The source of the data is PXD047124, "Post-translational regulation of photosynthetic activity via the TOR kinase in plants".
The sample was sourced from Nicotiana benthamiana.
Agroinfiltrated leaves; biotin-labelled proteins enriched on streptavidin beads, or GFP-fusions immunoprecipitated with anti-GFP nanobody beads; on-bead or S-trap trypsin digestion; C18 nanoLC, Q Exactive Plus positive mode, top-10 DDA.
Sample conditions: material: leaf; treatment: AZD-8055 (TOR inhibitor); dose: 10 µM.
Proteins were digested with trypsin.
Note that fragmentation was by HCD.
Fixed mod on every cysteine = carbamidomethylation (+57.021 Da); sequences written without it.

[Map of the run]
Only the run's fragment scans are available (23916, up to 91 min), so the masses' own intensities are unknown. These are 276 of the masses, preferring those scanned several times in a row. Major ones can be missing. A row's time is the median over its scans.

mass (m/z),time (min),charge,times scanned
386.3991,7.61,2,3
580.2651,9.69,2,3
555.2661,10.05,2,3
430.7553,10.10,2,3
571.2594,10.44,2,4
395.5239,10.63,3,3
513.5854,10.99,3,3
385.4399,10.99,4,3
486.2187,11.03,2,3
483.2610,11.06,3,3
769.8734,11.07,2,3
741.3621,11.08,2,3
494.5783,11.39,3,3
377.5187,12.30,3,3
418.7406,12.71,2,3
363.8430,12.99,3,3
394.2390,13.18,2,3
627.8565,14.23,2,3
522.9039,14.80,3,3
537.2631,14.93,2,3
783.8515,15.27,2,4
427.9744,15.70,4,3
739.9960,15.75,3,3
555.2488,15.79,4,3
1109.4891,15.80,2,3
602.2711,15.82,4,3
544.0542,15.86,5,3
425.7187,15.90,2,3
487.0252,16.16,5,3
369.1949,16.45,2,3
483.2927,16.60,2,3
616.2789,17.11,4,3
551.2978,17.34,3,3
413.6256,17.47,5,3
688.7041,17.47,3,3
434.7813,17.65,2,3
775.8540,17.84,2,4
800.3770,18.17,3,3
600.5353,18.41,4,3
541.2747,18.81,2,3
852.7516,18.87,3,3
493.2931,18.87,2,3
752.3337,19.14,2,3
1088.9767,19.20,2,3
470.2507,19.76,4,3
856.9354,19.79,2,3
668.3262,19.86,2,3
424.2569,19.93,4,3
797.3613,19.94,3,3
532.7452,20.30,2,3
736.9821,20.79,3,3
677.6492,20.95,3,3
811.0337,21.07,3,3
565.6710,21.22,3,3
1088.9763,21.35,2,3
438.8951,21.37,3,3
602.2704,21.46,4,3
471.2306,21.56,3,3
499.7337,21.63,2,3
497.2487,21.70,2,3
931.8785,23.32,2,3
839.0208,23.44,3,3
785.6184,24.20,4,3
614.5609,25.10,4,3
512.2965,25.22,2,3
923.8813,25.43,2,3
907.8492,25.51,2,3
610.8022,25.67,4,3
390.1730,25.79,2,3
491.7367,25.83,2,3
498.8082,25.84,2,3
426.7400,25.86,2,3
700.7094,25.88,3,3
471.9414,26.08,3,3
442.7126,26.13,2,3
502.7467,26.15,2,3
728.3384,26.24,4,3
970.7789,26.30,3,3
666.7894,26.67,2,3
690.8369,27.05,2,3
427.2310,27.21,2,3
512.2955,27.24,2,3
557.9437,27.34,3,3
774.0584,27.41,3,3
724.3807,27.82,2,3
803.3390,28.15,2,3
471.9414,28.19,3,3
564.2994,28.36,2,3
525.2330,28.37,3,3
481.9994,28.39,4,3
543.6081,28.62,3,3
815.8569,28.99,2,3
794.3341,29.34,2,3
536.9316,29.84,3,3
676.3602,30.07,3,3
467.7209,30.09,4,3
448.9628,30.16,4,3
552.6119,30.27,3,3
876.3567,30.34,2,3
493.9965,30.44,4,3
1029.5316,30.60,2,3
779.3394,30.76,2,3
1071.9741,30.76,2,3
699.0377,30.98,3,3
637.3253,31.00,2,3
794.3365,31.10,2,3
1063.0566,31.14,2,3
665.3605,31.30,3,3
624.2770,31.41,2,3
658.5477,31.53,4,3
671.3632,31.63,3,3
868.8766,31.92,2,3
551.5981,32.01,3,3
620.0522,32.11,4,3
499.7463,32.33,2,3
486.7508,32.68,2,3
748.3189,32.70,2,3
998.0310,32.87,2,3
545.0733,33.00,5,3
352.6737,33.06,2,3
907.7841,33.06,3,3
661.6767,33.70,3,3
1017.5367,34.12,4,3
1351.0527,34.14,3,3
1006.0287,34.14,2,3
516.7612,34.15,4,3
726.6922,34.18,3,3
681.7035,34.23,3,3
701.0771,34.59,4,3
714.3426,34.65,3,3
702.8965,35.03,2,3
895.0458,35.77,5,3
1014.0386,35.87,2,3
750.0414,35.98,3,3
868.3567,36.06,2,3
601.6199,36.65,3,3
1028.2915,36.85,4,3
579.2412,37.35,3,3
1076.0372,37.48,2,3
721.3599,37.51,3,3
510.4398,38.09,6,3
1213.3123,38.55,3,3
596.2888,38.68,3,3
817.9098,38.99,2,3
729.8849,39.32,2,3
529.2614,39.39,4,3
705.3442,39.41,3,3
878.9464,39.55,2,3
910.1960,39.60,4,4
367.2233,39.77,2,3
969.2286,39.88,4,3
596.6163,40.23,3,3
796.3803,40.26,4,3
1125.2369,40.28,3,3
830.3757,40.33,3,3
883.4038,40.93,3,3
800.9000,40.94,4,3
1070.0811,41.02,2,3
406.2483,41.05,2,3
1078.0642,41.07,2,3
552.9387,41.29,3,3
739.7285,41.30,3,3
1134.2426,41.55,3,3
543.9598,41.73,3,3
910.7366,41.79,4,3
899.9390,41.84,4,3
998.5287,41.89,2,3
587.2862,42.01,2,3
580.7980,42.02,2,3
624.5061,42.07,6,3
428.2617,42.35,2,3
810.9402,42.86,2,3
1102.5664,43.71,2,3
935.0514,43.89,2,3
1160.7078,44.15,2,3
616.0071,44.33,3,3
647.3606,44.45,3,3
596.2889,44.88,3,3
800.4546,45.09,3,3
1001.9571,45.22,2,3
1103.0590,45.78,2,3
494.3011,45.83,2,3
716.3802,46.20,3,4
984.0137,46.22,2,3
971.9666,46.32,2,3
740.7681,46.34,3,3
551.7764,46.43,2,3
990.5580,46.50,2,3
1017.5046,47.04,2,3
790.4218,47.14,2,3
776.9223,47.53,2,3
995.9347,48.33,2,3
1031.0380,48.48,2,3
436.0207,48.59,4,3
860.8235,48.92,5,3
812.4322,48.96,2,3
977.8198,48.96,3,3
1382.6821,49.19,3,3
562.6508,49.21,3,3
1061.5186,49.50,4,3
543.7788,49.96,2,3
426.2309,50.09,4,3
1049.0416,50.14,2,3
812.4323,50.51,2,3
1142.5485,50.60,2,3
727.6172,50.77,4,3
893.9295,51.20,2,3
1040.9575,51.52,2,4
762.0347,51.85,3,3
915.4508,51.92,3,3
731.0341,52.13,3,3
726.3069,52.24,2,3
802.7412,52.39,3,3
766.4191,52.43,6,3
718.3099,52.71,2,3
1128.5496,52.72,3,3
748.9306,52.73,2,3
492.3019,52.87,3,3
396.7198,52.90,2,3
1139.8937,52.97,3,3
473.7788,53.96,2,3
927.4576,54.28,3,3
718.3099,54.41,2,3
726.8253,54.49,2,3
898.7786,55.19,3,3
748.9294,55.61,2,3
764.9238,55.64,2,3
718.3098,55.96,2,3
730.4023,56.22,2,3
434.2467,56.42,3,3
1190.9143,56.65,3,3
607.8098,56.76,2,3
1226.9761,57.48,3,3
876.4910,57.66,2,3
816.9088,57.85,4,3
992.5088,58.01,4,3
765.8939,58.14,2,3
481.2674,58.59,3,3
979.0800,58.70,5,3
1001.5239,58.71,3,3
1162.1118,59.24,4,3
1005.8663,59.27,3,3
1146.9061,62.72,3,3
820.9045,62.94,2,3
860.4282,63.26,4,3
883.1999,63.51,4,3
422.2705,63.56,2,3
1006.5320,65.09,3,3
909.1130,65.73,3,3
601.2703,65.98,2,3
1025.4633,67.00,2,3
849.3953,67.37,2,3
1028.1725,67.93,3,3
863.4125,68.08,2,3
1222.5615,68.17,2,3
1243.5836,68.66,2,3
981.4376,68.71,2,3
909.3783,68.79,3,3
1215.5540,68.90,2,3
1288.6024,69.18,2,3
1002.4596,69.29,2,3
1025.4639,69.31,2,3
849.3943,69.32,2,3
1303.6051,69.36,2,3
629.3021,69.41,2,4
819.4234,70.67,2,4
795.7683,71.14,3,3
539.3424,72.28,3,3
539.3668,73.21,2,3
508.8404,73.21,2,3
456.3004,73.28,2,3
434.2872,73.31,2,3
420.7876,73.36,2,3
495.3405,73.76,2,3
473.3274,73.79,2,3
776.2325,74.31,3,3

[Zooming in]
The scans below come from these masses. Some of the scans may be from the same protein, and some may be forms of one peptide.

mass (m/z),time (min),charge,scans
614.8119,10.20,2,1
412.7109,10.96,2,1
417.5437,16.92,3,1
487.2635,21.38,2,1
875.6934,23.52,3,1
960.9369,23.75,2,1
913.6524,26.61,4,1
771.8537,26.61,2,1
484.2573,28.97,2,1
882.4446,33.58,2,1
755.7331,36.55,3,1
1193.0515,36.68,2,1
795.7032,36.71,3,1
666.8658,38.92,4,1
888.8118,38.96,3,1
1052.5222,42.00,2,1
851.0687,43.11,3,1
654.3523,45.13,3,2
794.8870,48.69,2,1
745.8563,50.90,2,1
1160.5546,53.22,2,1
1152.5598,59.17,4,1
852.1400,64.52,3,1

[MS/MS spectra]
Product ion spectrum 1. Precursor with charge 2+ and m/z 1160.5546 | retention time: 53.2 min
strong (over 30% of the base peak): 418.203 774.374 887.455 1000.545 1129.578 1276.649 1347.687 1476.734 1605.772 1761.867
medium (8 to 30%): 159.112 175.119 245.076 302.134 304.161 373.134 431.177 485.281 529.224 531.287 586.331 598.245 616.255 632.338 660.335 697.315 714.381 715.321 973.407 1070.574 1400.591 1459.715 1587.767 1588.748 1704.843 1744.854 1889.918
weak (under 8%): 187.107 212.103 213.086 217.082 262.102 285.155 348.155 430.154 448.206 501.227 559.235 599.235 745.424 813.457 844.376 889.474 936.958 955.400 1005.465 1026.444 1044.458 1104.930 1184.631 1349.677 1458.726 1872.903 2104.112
Peak labels:
175.119,y1
304.161,y2
418.203,y3
531.287,y4
660.335,y5
774.374,y6
887.455,y7
1000.545,y8
1129.578,y9
1276.649,y10
1347.687,y11
1476.734,y12
1605.772,y13
1704.843,y14
1761.867,y15
1889.918,y16
187.107,b2
302.134,b3
431.177,b4
559.235,b5
616.255,b6
715.321,b7
973.407,b9
1458.726,y12-H2O
1459.715,y12-NH3
1587.767,y13-H2O
1588.748,y13-NH3
1872.903,y16-NH3
936.958,y16-NH3++
598.245,b6-H2O
599.235,b6-NH3
697.315,b7-H2O
955.400,b9-H2O
1026.444,b10-H2O
159.112,a2
217.082,DE-CO internal
245.076,DE internal
285.155,QGV internal
348.155,EAF internal
373.134,DEQ internal
430.154,DEQG internal
Interpretation: SVDEQGVEEAFELLNEINER
Confidence in the match: almost certain, 99%
Other possibilities: none found
From: Coatomer subunit beta'-1 (LOC107788062, A0AC58SQQ8, Nicotiana tabacum)

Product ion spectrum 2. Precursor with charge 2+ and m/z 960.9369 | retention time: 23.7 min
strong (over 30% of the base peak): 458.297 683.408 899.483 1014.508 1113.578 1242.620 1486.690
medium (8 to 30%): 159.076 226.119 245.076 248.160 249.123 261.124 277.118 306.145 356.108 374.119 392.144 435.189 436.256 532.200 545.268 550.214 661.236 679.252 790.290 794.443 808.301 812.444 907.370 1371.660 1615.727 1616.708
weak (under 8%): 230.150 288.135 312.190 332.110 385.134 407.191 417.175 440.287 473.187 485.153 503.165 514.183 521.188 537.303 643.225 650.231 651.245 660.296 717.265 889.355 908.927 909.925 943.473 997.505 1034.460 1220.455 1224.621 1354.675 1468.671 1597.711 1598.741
Peak labels:
248.160,y2
458.297,y4
683.408,y6
812.444,y7
899.483,y8
1014.508,y9
1113.578,y10
1242.620,y11
1371.660,y12
1486.690,y13
1615.727,y14
159.076,b2
306.145,b3
435.189,b4
550.214,b5
679.252,b6
808.301,b7
907.370,b8
230.150,y2-H2O
440.287,y4-H2O
794.443,y7-H2O
1468.671,y13-H2O
1597.711,y14-H2O
288.135,b3-H2O
417.175,b4-H2O
532.200,b5-H2O
790.290,b7-H2O
889.355,b8-H2O
1220.455,b11-H2O
407.191,a4
226.119,PQ internal
245.076,ED internal
249.123,FE-CO internal
277.118,FE internal
312.190,PIT internal
332.110,DSE internal
356.108,EDE-H2O internal
374.119,EDE internal
392.144,FED internal
436.256,PQPI internal
473.187,DEEV internal
503.165,EDEE internal
521.188,FEDE internal
537.303,PQPIT internal
Interpretation: SAFEDEEVDSEPQPITK
Confidence in the match: almost certain, 99%
Other possibilities: none found
From: Eukaryotic translation initiation factor 5B (LOC107796952, A0A1S4AEZ3, Nicotiana tabacum)

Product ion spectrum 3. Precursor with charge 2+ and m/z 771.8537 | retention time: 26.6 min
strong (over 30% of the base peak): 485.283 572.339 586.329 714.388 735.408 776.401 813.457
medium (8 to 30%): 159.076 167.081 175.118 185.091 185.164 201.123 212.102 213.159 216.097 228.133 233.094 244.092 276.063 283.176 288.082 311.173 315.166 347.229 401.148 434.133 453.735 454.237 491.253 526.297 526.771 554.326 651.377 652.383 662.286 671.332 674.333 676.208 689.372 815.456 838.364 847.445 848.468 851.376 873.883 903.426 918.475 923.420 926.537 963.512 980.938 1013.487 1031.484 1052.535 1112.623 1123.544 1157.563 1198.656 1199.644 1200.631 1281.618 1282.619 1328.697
Peak labels:
347.229,y3
572.339,y5
735.408,y6
963.512,y8
1123.544,y9
1281.618,y11
554.326,y5-H2O
401.148,b4-H2O
676.208,b6-H2O
233.094,a2
434.133,GTCD internal
1282.619,y11 isotope
Interpretation: EMGTCDLYPQSLK isolated at M+1
Confidence in the match: almost certain, 99%
Other possibilities: none found
From: Coatomer subunit beta'-1 (LOC107788062, A0AC58SQQ8, Nicotiana tabacum)

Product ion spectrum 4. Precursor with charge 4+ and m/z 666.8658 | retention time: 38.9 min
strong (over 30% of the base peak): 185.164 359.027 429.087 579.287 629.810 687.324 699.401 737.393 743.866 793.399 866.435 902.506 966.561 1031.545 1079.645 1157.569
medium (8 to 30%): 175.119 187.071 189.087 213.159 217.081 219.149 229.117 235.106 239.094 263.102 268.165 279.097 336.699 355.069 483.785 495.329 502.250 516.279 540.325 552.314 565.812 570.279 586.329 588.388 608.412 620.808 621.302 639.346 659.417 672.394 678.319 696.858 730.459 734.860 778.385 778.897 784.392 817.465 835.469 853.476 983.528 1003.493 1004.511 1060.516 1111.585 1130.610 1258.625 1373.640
Peak labels:
175.119,y1
737.393,y6
866.435,y7
1003.493,y8
502.250,y8++
1060.516,y9
1157.569,y10
579.287,y10++
1258.625,y11
629.810,y11++
1373.640,y12
687.324,y12++
743.866,y13++
793.399,y14++
983.528,y18++
187.071,b2
699.401,b7
853.476,b9
966.561,b10
483.785,b10++
1079.645,b11
540.325,b11++
570.279,y10-H2O++
620.808,y11-H2O++
621.302,y11-NH3++
678.319,y12-H2O++
734.860,y13-H2O++
784.392,y14-H2O++
835.469,b9-H2O
185.164,LV-CO internal
189.087,DT-CO internal
213.159,LV internal
217.081,DT internal
229.117,ID internal
235.106,SF internal
268.165,PGL internal
Interpretation: ADATLKVPGLLVIDTPGHESFTNLR
Confidence in the match: almost certain, 99%
Other possibilities: none found
From: Eukaryotic translation initiation factor 5B (LOC107796952, A0A1S4AEZ3, Nicotiana tabacum)

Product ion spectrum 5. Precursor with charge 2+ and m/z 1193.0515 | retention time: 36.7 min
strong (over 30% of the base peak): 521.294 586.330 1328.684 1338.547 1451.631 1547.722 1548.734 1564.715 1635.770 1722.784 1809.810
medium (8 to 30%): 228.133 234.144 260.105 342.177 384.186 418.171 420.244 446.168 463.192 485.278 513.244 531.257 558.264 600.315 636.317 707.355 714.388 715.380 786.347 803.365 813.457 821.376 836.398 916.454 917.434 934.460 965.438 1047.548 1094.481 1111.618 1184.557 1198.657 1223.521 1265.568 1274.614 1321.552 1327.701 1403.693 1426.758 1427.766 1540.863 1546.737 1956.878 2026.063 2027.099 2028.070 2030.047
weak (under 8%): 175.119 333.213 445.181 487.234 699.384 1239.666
Peak labels:
234.144,y2
333.213,y3
420.244,y4
521.294,y5
636.317,y6
707.355,y7
836.398,y8
965.438,y9
1094.481,y10
1223.521,y11
1338.547,y12
1451.631,y13
1564.715,y14
1722.784,y16
1809.810,y17
1956.878,y18
228.133,b3
342.177,b4
821.376,b9
934.460,b10
1047.548,b11
558.264,b6-H2O
803.365,b9-H2O
916.454,b10-H2O
917.434,b10-NH3
Interpretation: IGGNSFSSALLDEEEEADTSVSK
Confidence in the match: almost certain, 99%
Other possibilities: none found
From: Eukaryotic translation initiation factor 5B (LOC107796952, A0A1S4AEZ3, Nicotiana tabacum)

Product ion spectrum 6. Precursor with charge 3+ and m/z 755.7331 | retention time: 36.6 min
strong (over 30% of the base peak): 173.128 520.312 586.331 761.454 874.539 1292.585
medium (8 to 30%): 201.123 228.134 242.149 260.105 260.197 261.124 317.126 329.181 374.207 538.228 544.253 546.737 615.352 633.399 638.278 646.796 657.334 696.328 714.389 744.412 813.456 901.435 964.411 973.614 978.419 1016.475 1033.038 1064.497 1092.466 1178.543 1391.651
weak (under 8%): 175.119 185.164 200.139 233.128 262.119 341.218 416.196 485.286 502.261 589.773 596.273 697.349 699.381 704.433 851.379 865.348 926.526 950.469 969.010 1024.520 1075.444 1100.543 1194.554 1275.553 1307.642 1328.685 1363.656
Peak labels:
260.197,y2
520.312,y4
633.399,y5
704.433,y6
761.454,y7
874.539,y8
973.614,y9
969.010,y17++
1033.038,y18++
201.123,b2
329.181,b3
699.381,b6
901.435,b8
1064.497,b9
1178.543,b10
589.773,b10++
1292.585,b11
646.796,b11++
1391.651,b12
696.328,b12++
1024.520,y18-NH3++
1275.553,b11-NH3
638.278,b11-NH3++
173.128,a2
1363.656,a12
200.139,VQ-CO internal
228.134,VQ internal
233.128,PY-CO internal
242.149,IGA internal
261.124,PY internal
341.218,VIGA internal
374.207,LPY internal
Interpretation: TVQVDRSDYNNVIGALPYLK
Confidence in the match: almost certain, 99%
Other possibilities: none found
From: 50S ribosomal protein L35 (LOC104246457, A0A1U7YMV5, Nicotiana sylvestris)

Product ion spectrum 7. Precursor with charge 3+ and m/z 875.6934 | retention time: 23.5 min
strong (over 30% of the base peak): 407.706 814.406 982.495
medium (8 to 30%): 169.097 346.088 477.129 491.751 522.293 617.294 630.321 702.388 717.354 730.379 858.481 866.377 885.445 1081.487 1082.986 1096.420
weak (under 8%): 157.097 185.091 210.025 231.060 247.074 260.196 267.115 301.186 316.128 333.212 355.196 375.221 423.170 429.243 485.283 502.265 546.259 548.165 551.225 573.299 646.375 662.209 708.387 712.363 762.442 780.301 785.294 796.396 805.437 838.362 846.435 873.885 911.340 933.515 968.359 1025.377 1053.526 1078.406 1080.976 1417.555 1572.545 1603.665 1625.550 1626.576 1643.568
Peak labels:
301.186,y3
429.243,y5
573.299,y7
630.321,y8
717.354,y9
814.406,y10
407.706,y10++
885.445,y11
982.495,y12
491.751,y12++
1053.526,y13
423.170,b3
551.225,b5
780.301,b8
911.340,b9
968.359,b10
1025.377,b11
1096.420,b12
1572.545,b16
1643.568,b17
355.196,y4-NH3
796.396,y10-H2O
1078.406,b12-H2O
267.115,a2
157.097,PS-CO internal
169.097,AP internal
185.091,PS internal
231.060,DD internal
247.074,DM internal
346.088,DDD internal
477.129,MDDD internal
Interpretation: MYQGAGGDMGGAMDDDAPAPSGGSGAGPK
Confidence in the match: almost certain, 99%
Other possibilities: none found
From: HSP70 (HSP70, A0A1W5XFS7, Nicotiana benthamiana)

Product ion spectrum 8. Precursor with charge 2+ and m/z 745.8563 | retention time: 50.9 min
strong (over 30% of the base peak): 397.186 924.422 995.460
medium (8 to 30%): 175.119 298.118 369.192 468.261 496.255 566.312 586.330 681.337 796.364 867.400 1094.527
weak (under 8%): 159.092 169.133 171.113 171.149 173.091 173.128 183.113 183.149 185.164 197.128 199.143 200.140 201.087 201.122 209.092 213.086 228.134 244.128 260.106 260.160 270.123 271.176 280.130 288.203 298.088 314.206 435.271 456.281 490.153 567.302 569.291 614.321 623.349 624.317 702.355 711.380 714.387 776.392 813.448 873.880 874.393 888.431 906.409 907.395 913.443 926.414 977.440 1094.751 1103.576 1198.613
Peak labels:
175.119,y1
288.203,y2
435.271,y3
566.312,y4
681.337,y5
796.364,y6
867.400,y7
924.422,y8
995.460,y9
1094.527,y10
298.118,b2
397.186,b3
496.255,b4
624.317,b6
271.176,y2-NH3
906.409,y8-H2O
977.440,y9-H2O
907.395,b9-H2O
270.123,a2
369.192,a3
468.261,a4
171.113,VA internal
171.149,VV-CO internal
199.143,VV internal
228.134,VAG internal
159.092,W immonium
Interpretation: (-17.03)-QWVVAGADDMFIR
Confidence in the match: almost certain, 99%
Other possibilities: none found
From: Coatomer subunit beta'-1 (LOC107788062, A0AC58SQQ8, Nicotiana tabacum)

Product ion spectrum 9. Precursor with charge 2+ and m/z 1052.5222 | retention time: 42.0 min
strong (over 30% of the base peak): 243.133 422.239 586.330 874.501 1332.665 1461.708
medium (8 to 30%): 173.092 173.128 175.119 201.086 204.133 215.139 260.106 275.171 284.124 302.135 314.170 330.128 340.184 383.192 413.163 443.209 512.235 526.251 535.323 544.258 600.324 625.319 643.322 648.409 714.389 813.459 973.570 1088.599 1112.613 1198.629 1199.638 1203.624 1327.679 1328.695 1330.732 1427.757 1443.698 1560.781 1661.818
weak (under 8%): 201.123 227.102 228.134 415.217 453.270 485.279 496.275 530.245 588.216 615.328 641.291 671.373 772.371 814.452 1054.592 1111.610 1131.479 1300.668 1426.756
Peak labels:
204.133,y2
275.171,y3
422.239,y4
535.323,y5
648.409,y6
874.501,y8
973.570,y9
1088.599,y10
1203.624,y11
1332.665,y12
1461.708,y13
1560.781,y14
1661.818,y15
243.133,b2
314.170,b3
443.209,b4
544.258,b5
772.371,b7
1443.698,y13-H2O
526.251,b5-H2O
625.319,b6-H2O
215.139,a2
415.217,a4
173.092,EA-CO internal
173.128,TV-CO internal
201.086,EA internal
201.123,TV internal
227.102,PE internal
284.124,AET-H2O internal
302.135,AET internal
330.128,EAE internal
340.184,PEL internal
453.270,PELI internal
671.373,PELIFA internal
Interpretation: LEAETVEEDDVPELIFAGK
Confidence in the match: almost certain, 99%
Other possibilities: none found
From: Eukaryotic translation initiation factor 5B (LOC107796952, A0A1S4AEZ3, Nicotiana tabacum)

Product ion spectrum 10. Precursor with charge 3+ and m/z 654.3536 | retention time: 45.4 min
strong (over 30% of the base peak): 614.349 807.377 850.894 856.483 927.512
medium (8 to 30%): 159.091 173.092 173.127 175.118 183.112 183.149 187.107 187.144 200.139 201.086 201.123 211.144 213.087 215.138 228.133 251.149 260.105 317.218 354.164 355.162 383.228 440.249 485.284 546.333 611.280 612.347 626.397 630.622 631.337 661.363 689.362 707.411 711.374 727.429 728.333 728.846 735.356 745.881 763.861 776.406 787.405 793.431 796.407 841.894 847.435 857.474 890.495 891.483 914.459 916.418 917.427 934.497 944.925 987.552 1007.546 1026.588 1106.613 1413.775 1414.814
Peak labels:
317.218,y3
614.349,y6
727.429,y7
856.483,y8
927.512,y9
1026.588,y10
735.356,b6
354.164,b3-H2O
Interpretation: EELYSLVTVAEIPAEGLK
Confidence in the match: highly likely, 90%
Other possibilities: none found
From: 60S ribosomal protein L31 (LOC104221653, A0A1U7WA03, Nicotiana sylvestris)

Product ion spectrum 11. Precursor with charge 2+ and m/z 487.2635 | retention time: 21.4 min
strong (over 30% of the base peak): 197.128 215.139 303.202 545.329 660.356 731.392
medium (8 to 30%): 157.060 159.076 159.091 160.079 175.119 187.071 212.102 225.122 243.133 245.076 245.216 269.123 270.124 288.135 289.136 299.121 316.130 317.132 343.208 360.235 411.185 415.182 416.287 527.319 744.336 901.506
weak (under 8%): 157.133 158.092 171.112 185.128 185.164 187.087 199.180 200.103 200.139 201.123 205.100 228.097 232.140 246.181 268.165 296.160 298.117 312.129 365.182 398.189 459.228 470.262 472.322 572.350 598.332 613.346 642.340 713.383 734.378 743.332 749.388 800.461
Peak labels:
246.181,y2
303.202,y3
416.287,y4
545.329,y5
660.356,y6
731.392,y7
243.133,b2
527.319,y5-H2O
642.340,y6-H2O
713.383,y7-H2O
225.122,b2-H2O
296.160,b3-H2O
411.185,b4-H2O
215.139,a2
157.133,LA-CO internal
159.076,AD-CO internal
171.112,LG internal
185.128,LA internal
187.071,AD internal
245.076,DE internal
415.182,DELG internal
Interpretation: ELADELGVK
Confidence in the match: almost certain, 99%
Other possibilities: none found
From: Eukaryotic translation initiation factor 5B (LOC107796952, A0A1S4AEZ3, Nicotiana tabacum)

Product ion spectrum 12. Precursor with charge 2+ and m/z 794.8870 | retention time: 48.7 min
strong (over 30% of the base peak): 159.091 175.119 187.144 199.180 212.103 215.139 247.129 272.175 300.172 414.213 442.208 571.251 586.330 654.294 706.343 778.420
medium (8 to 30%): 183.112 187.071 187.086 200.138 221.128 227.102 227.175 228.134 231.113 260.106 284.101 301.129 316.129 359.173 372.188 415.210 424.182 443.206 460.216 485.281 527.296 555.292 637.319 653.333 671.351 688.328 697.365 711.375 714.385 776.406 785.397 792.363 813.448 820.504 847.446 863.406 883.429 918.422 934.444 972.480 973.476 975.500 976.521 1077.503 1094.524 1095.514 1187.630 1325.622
Peak labels:
247.129,y2
706.343,y6
918.422,y8
300.172,b2
414.213,b3
527.296,b4
671.351,b6
883.429,b8
1094.524,b10
688.328,y6-H2O
653.333,b6-H2O
1077.503,b10-NH3
1325.622,b12-NH3
272.175,a2
359.173,PNF internal
372.188,NLGS internal
424.182,PDPN internal
460.216,PNFT internal
571.251,PDPNF internal
159.091,W immonium
Interpretation: IWNLGSPDPNFTLD
Confidence in the match: almost certain, 99%
Other possibilities: none found
From: Coatomer subunit beta'-1 (LOC107788062, A0AC58SQQ8, Nicotiana tabacum)

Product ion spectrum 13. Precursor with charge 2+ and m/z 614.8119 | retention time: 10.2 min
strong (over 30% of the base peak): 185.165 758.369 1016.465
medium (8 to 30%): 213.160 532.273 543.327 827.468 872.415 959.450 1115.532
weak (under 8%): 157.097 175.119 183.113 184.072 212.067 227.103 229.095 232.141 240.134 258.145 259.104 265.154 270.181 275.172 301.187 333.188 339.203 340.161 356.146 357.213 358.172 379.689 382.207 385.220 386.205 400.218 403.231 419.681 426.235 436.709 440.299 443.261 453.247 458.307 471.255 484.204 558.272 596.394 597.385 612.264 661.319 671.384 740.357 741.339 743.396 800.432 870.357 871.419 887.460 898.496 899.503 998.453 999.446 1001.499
Peak labels:
275.172,y2
403.231,y3
532.273,y4
661.319,y5
758.369,y6
379.689,y6++
872.415,y7
436.709,y7++
959.450,y8
1016.465,y9
1115.532,y10
558.272,y10++
213.160,b2
270.181,b3
357.213,b4
471.255,b5
258.145,y2-NH3
385.220,y3-H2O
386.205,y3-NH3
740.357,y6-H2O
741.339,y6-NH3
998.453,y9-H2O
999.446,y9-NH3
339.203,b4-H2O
453.247,b5-H2O
185.165,a2
443.261,a5
157.097,VG internal
227.103,PE internal
259.104,GSN internal
356.146,PEE internal
358.172,VGSN internal
484.204,PEEQ internal
612.264,PEEQQ internal
Interpretation: IVGSNPEEQQK
Confidence in the match: almost certain, 99%
Other possibilities: none found
From: Eukaryotic translation initiation factor 5B (LOC107796952, A0A1S4AEZ3, Nicotiana tabacum)

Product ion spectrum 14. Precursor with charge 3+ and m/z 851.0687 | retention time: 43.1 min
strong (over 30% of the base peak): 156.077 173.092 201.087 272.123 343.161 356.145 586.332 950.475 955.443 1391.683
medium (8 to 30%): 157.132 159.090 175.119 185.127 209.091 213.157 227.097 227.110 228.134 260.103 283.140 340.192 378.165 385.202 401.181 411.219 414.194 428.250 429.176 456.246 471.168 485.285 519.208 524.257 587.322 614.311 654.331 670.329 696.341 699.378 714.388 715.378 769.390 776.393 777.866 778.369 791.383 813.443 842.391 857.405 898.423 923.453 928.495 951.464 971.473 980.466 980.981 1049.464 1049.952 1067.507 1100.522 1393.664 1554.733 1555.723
Peak labels:
156.077,y1
227.110,y2
340.192,y3
654.331,y5
791.383,y6
1067.507,y8
1391.683,y11
696.341,y11++
1554.733,y12
777.866,y12++
842.391,y13++
955.443,y15++
272.123,b3
343.161,b4
456.246,b5
898.423,y14-NH3++
428.250,a5
356.145,PEE internal
471.168,DPEE internal
519.208,PEEY internal
159.090,W immonium
778.369,y12++ isotope
1555.723,y12 isotope
Interpretation: AAEALADPEEYPNLFEHWQIAH
Confidence in the match: almost certain, 99%
Other possibilities: none found
From: Coatomer subunit beta'-1 (LOC107788062, A0AC58SQQ8, Nicotiana tabacum)

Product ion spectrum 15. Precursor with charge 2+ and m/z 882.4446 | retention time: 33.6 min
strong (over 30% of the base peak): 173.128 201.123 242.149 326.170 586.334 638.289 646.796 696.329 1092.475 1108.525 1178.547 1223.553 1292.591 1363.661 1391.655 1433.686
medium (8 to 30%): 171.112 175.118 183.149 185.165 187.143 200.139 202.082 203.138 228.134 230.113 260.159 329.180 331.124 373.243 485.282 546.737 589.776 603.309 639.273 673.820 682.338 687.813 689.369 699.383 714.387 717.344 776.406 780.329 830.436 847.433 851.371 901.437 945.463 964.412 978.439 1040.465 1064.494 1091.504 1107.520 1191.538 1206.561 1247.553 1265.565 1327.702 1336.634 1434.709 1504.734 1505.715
Against scan 6, the neutral mass is about 501.30 Da lighter. Recurring here: scan 6's b8, b9, b10, b10++, b11, b11++, b12 and b12++. Moved by the same mass: scan 6's y7 to 260.159 (y3 here), y8 to 373.243 (y4 here).
Peak labels:
203.138,y2
260.159,y3
373.243,y4
1336.634,y12
201.123,b2
329.180,b3
699.383,b6
901.437,b8
1064.494,b9
1178.547,b10
589.776,b10++
1292.591,b11
646.796,b11++
1391.655,b12
696.329,b12++
1504.734,b13
242.149,y3-H2O
638.289,b11-NH3++
687.813,b12-NH3++
173.128,a2
1363.661,a12
171.112,IG internal
200.139,VQ-CO internal
228.134,VQ internal
Interpretation: TVQVDRSDYNNVIGAL
Confidence in the match: highly likely, 90%
Other possibilities: none found
From: 50S ribosomal protein L35 (LOC104246457, A0A1U7YMV5, Nicotiana sylvestris)

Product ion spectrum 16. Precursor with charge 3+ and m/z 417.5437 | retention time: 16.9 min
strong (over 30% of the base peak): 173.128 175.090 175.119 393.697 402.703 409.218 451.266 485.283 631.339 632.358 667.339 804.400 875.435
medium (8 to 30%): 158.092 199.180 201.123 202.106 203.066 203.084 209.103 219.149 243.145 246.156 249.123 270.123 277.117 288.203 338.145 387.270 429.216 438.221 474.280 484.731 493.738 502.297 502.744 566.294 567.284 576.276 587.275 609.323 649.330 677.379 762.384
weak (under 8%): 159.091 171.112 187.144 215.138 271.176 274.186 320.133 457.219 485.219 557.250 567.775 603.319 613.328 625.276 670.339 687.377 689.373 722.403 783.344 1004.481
Peak labels:
175.119,y1
288.203,y2
451.266,y3
566.294,y4
667.339,y5
804.400,y6
402.703,y6++
875.435,y7
438.221,y7++
1004.481,y8
502.744,y8++
576.276,y9++
158.092,y1-NH3
271.176,y2-NH3
649.330,y5-H2O
393.697,y6-H2O++
493.738,y8-H2O++
429.216,b4-H2O
219.149,a2
209.103,AH internal
249.123,FE-CO internal
277.117,FE internal
320.133,EAH-H2O internal
338.145,EAH internal
Interpretation: VFEAHTDYIR
Confidence in the match: almost certain, 99%
Other possibilities: none found
From: Coatomer subunit beta'-1 (LOC107788062, A0AC58SQQ8, Nicotiana tabacum)

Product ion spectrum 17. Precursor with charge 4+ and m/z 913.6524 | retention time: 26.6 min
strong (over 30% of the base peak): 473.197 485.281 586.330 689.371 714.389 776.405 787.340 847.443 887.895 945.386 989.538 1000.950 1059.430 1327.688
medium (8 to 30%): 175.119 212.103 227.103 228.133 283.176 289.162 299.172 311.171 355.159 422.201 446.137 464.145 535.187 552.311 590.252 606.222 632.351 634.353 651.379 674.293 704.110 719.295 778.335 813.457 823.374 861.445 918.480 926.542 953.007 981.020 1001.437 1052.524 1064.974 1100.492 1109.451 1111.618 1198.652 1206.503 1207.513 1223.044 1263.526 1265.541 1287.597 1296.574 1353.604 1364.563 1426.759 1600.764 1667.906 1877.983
Peak labels:
175.119,y1
289.162,y2
590.252,y5
719.295,y6
945.386,y8
473.197,y8++
1059.430,y9
1206.503,y10
1263.526,y11
1364.563,y12
823.374,b15++
887.895,b16++
1000.950,b18++
1064.974,b19++
1100.492,b20++
1223.044,b23++
1296.574,b24++
1353.604,b25++
228.133,GAV internal
355.159,PEQ internal
1207.513,y10 isotope
Interpretation: KGAVSMNEDDVREDVEPEQASTGFNPEEADDNR isolated at M+1
Confidence in the match: highly likely, 90%
Other possibilities: none found
From: Eukaryotic translation initiation factor 5B (LOC107796952, A0A1S4AEZ3, Nicotiana tabacum)

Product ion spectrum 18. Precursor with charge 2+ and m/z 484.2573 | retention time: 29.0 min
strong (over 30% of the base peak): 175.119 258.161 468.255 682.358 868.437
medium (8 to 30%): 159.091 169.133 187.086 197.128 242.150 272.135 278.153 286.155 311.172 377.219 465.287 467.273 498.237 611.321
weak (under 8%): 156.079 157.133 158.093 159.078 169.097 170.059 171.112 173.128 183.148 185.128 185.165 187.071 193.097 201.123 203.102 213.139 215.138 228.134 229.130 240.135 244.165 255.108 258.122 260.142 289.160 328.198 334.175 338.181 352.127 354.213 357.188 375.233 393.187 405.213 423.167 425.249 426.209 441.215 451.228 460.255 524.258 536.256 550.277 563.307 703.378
Peak labels:
278.153,y2
441.215,y3
498.237,y4
611.321,y5
682.358,y6
868.437,y7
286.155,b2
357.188,b3
260.142,y2-H2O
426.209,y7-NH3++
258.161,a2
157.133,AI-CO internal
171.112,IG internal
185.128,AI internal
242.150,AIG internal
258.122,WA internal
334.175,IGY internal
405.213,AIGY internal
159.091,W immonium
Interpretation: VWAIGYMK
Confidence in the match: almost certain, 99%
Other possibilities: none found
From: Coatomer subunit beta'-1 (LOC107788062, A0AC58SQQ8, Nicotiana tabacum)

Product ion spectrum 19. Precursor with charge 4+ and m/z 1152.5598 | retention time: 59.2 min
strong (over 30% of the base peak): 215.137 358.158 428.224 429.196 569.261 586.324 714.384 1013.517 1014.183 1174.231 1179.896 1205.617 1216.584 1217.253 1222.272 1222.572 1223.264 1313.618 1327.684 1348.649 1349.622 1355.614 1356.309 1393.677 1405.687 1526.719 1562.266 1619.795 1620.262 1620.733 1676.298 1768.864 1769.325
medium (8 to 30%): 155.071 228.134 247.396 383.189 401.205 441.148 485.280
Peak labels:
1313.618,y22++
1405.687,y24++
1526.719,y26++
1562.266,y27++
1676.298,y29++
1769.325,y30++
1179.896,y30+++
1222.572,y31+++
1393.677,y36+++
358.158,b3
429.196,b4
1356.309,b35+++
215.137,a2
401.205,a4
Interpretation: IEDAIESAIQWLDANQLAESDEFEDKMKELESICN(+0.98)PIIAK
Confidence in the match: less likely, 10%
Other possibilities: IEDAIESAIQWLDANQ(+0.98)LAESDEFEDKMKELESICNPIIAK (less likely, 10%); IEDAIESAIQWLDAN(+0.98)QLAESDEFEDKMKELESICNPIIAK (less likely, 10%)
Same sequence; the site is what is uncertain.
From: HSP70 (HSP70, A0A1W5XFS7, Nicotiana benthamiana), if the peptide is right

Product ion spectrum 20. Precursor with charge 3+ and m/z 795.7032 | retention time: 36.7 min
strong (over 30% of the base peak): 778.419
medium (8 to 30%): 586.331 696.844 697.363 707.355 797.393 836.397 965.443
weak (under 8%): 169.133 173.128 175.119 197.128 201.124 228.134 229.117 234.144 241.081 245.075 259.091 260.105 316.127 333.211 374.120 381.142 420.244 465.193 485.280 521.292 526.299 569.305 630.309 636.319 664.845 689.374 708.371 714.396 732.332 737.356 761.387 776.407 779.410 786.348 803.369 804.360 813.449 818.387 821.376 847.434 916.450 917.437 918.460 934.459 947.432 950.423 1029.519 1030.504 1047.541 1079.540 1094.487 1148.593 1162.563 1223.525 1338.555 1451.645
Same neutral mass as scan 5, in a different charge state and at about the same time. Recurring here: that scan's y6, y7, y8, y9, y10, y11, y12 and y13.
Peak labels:
234.144,y2
333.211,y3
420.244,y4
521.292,y5
636.319,y6
707.355,y7
836.397,y8
965.443,y9
1094.487,y10
1223.525,y11
1338.555,y12
1451.645,y13
818.387,y15++
228.134,b3
821.376,b9
934.459,b10
1047.541,b11
1162.563,b12
947.432,y9-H2O
732.332,b8-H2O
803.369,b9-H2O
804.360,b9-NH3
916.450,b10-H2O
917.437,b10-NH3
1029.519,b11-H2O
1030.504,b11-NH3
316.127,GGNS internal
374.120,DEE internal
Interpretation: IGGNSFSSALLDEEEEADTSVSK
Confidence in the match: almost certain, 99%
Other possibilities: none found
From: Eukaryotic translation initiation factor 5B (LOC107796952, A0A1S4AEZ3, Nicotiana tabacum)

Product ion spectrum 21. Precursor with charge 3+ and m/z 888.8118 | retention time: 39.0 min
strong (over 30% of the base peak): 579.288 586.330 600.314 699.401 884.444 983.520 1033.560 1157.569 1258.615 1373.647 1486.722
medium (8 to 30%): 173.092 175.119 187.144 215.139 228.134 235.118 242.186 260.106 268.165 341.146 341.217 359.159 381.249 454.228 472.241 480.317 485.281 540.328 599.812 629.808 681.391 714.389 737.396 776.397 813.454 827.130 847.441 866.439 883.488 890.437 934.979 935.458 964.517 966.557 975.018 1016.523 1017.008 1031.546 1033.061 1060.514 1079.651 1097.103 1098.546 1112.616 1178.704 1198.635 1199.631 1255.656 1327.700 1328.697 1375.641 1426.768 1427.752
Same neutral mass as scan 4, at another charge and at about the same time. The peaks in common include scan 4's y7, y9, y10, y10++, y11, y11++, y12 and y18++.
Peak labels:
175.119,y1
737.396,y6
866.439,y7
1060.514,y9
1157.569,y10
579.288,y10++
1258.615,y11
629.808,y11++
1373.647,y12
1486.722,y13
934.979,y17++
983.520,y18++
1033.061,y19++
1097.103,y20++
359.159,b4
472.241,b5
699.401,b7
966.557,b10
1079.651,b11
540.328,b11++
1178.704,b12
964.517,b19++
485.281,y4-H2O
975.018,y18-NH3++
341.146,b4-H2O
454.228,b5-H2O
681.391,b7-H2O
173.092,AT internal
187.144,TL-CO internal
215.139,TL internal
228.134,NL internal
242.186,LK internal
268.165,PGL internal
381.249,PGLL internal
480.317,PGLLV internal
1033.560,y19++ isotope
Interpretation: ADATLKVPGLLVIDTPGHESFTNLR
Confidence in the match: highly likely, 90%
Other possibilities: none found
From: Eukaryotic translation initiation factor 5B (LOC107796952, A0A1S4AEZ3, Nicotiana tabacum)

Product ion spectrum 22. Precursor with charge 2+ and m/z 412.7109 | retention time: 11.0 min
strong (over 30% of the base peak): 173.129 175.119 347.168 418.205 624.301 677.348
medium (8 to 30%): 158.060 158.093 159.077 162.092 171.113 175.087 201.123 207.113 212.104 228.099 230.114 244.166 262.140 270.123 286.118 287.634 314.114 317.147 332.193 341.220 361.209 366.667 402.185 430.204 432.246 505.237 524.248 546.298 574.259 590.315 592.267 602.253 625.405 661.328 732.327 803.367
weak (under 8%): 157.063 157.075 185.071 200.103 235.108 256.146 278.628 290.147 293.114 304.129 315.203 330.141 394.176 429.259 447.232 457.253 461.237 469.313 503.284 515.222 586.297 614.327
Peak labels:
262.140,y2
361.209,y3
432.246,y4
503.284,y5
590.315,y6
677.348,y7
235.108,b2
304.129,b3-H2O
207.113,a2
Interpretation: FSSAAVDK
Confidence in the match: highly likely, 90%
Other possibilities: none found
From: FRIGIDA-like protein (LOC104217606, A0A1U7VML4, Nicotiana sylvestris)

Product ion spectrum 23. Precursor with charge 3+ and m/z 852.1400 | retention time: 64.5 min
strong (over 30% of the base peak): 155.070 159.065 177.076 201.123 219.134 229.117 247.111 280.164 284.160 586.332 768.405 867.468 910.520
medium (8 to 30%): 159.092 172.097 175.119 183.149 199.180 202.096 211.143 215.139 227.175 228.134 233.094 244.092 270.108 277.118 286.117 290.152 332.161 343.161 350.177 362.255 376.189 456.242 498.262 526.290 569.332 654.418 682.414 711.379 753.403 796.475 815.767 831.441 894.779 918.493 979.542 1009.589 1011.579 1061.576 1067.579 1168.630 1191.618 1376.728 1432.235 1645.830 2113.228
Peak labels:
219.134,y2
350.177,y3
228.134,b2
343.161,b3
456.242,b4
569.332,b5
682.414,b6
910.520,b8
1009.589,b9
201.123,y2-H2O
332.161,y3-H2O
654.418,a6
Interpretation: VQDLLLLDVTPLSLGLETAGGVMTV
Confidence in the match: highly likely, 90%
Other possibilities: none found
From: HSP70 (HSP70, A0A1W5XFS7, Nicotiana benthamiana)

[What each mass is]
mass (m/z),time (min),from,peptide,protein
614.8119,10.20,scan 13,IVGSNPEEQQK,Eukaryotic translation initiation factor 5B (A0A1S4AEZ3)
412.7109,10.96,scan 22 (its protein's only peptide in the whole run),FSSAAVDK,FRIGIDA-like protein (A0A1U7VML4) (rests on one peptide)
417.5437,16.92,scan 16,VFEAHTDYIR,Coatomer subunit beta'-1 (A0AC58SQQ8)
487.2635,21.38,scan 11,ELADELGVK,Eukaryotic translation initiation factor 5B (A0A1S4AEZ3)
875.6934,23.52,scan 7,MYQGAGGDMGGAMDDDAPAPSGGSGAGPK,HSP70
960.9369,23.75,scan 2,SAFEDEEVDSEPQPITK,Eukaryotic translation initiation factor 5B (A0A1S4AEZ3)
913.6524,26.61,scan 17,KGAVSMNEDDVREDVEPEQASTGFNPEEADDNR isolated at M+1,Eukaryotic translation initiation factor 5B (A0A1S4AEZ3)
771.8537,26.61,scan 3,EMGTCDLYPQSLK isolated at M+1,Coatomer subunit beta'-1 (A0AC58SQQ8)
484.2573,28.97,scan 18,VWAIGYMK,Coatomer subunit beta'-1 (A0AC58SQQ8)
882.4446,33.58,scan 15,TVQVDRSDYNNVIGAL,50S ribosomal protein L35 (A0A1U7YMV5)
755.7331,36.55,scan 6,TVQVDRSDYNNVIGALPYLK,50S ribosomal protein L35 (A0A1U7YMV5)
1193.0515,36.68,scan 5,IGGNSFSSALLDEEEEADTSVSK,Eukaryotic translation initiation factor 5B (A0A1S4AEZ3)
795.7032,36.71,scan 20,IGGNSFSSALLDEEEEADTSVSK,Eukaryotic translation initiation factor 5B (A0A1S4AEZ3)
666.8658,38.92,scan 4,ADATLKVPGLLVIDTPGHESFTNLR,Eukaryotic translation initiation factor 5B (A0A1S4AEZ3)
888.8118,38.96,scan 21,ADATLKVPGLLVIDTPGHESFTNLR,Eukaryotic translation initiation factor 5B (A0A1S4AEZ3)
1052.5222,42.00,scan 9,LEAETVEEDDVPELIFAGK,Eukaryotic translation initiation factor 5B (A0A1S4AEZ3)
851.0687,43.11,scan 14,AAEALADPEEYPNLFEHWQIAH,Coatomer subunit beta'-1 (A0AC58SQQ8)
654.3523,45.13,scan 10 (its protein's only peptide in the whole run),EELYSLVTVAEIPAEGLK,60S ribosomal protein L31 (A0A1U7WA03) (rests on one peptide)
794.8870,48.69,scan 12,IWNLGSPDPNFTLD,Coatomer subunit beta'-1 (A0AC58SQQ8)
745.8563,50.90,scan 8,(-17.03)-QWVVAGADDMFIR,Coatomer subunit beta'-1 (A0AC58SQQ8)
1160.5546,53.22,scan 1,SVDEQGVEEAFELLNEINER,Coatomer subunit beta'-1 (A0AC58SQQ8)
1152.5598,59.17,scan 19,IEDAIESAIQWLDANQLAESDEFEDKMKELESICN(+0.98)PIIAK (only a guess),"HSP70, if the peptide is right"
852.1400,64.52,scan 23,VQDLLLLDVTPLSLGLETAGGVMTV,HSP70

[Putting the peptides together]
- Scans 1, 3, 8, 12, 14, 16 and 18: 7 peptides of Coatomer subunit beta'-1 (LOC107788062, A0AC58SQQ8, Nicotiana tabacum). These scans cover residues 70-82, 94-103, 169-182, 274-281, 348-360, 505-524 and 785-806 of its 912 residues.
- Scans 2, 4, 5, 9, 11, 13, 17, 20 and 21: 7 peptides of Eukaryotic translation initiation factor 5B (LOC107796952, A0A1S4AEZ3, Nicotiana tabacum). These scans cover residues 239-280, 289-321, 690-706, 844-868, 1205-1213 and 1319-1329 of its 1379 residues.
- Scans 6 and 15: 2 peptides of 50S ribosomal protein L35 (LOC104246457, A0A1U7YMV5, Nicotiana sylvestris). These scans cover residues 131-150 of its 155 residues.
- Scans 7 and 23: 2 peptides of HSP70 (HSP70, A0A1W5XFS7, Nicotiana benthamiana). These scans cover residues 394-418 and 616-644 of its 649 residues. Scan 19 may belong here too.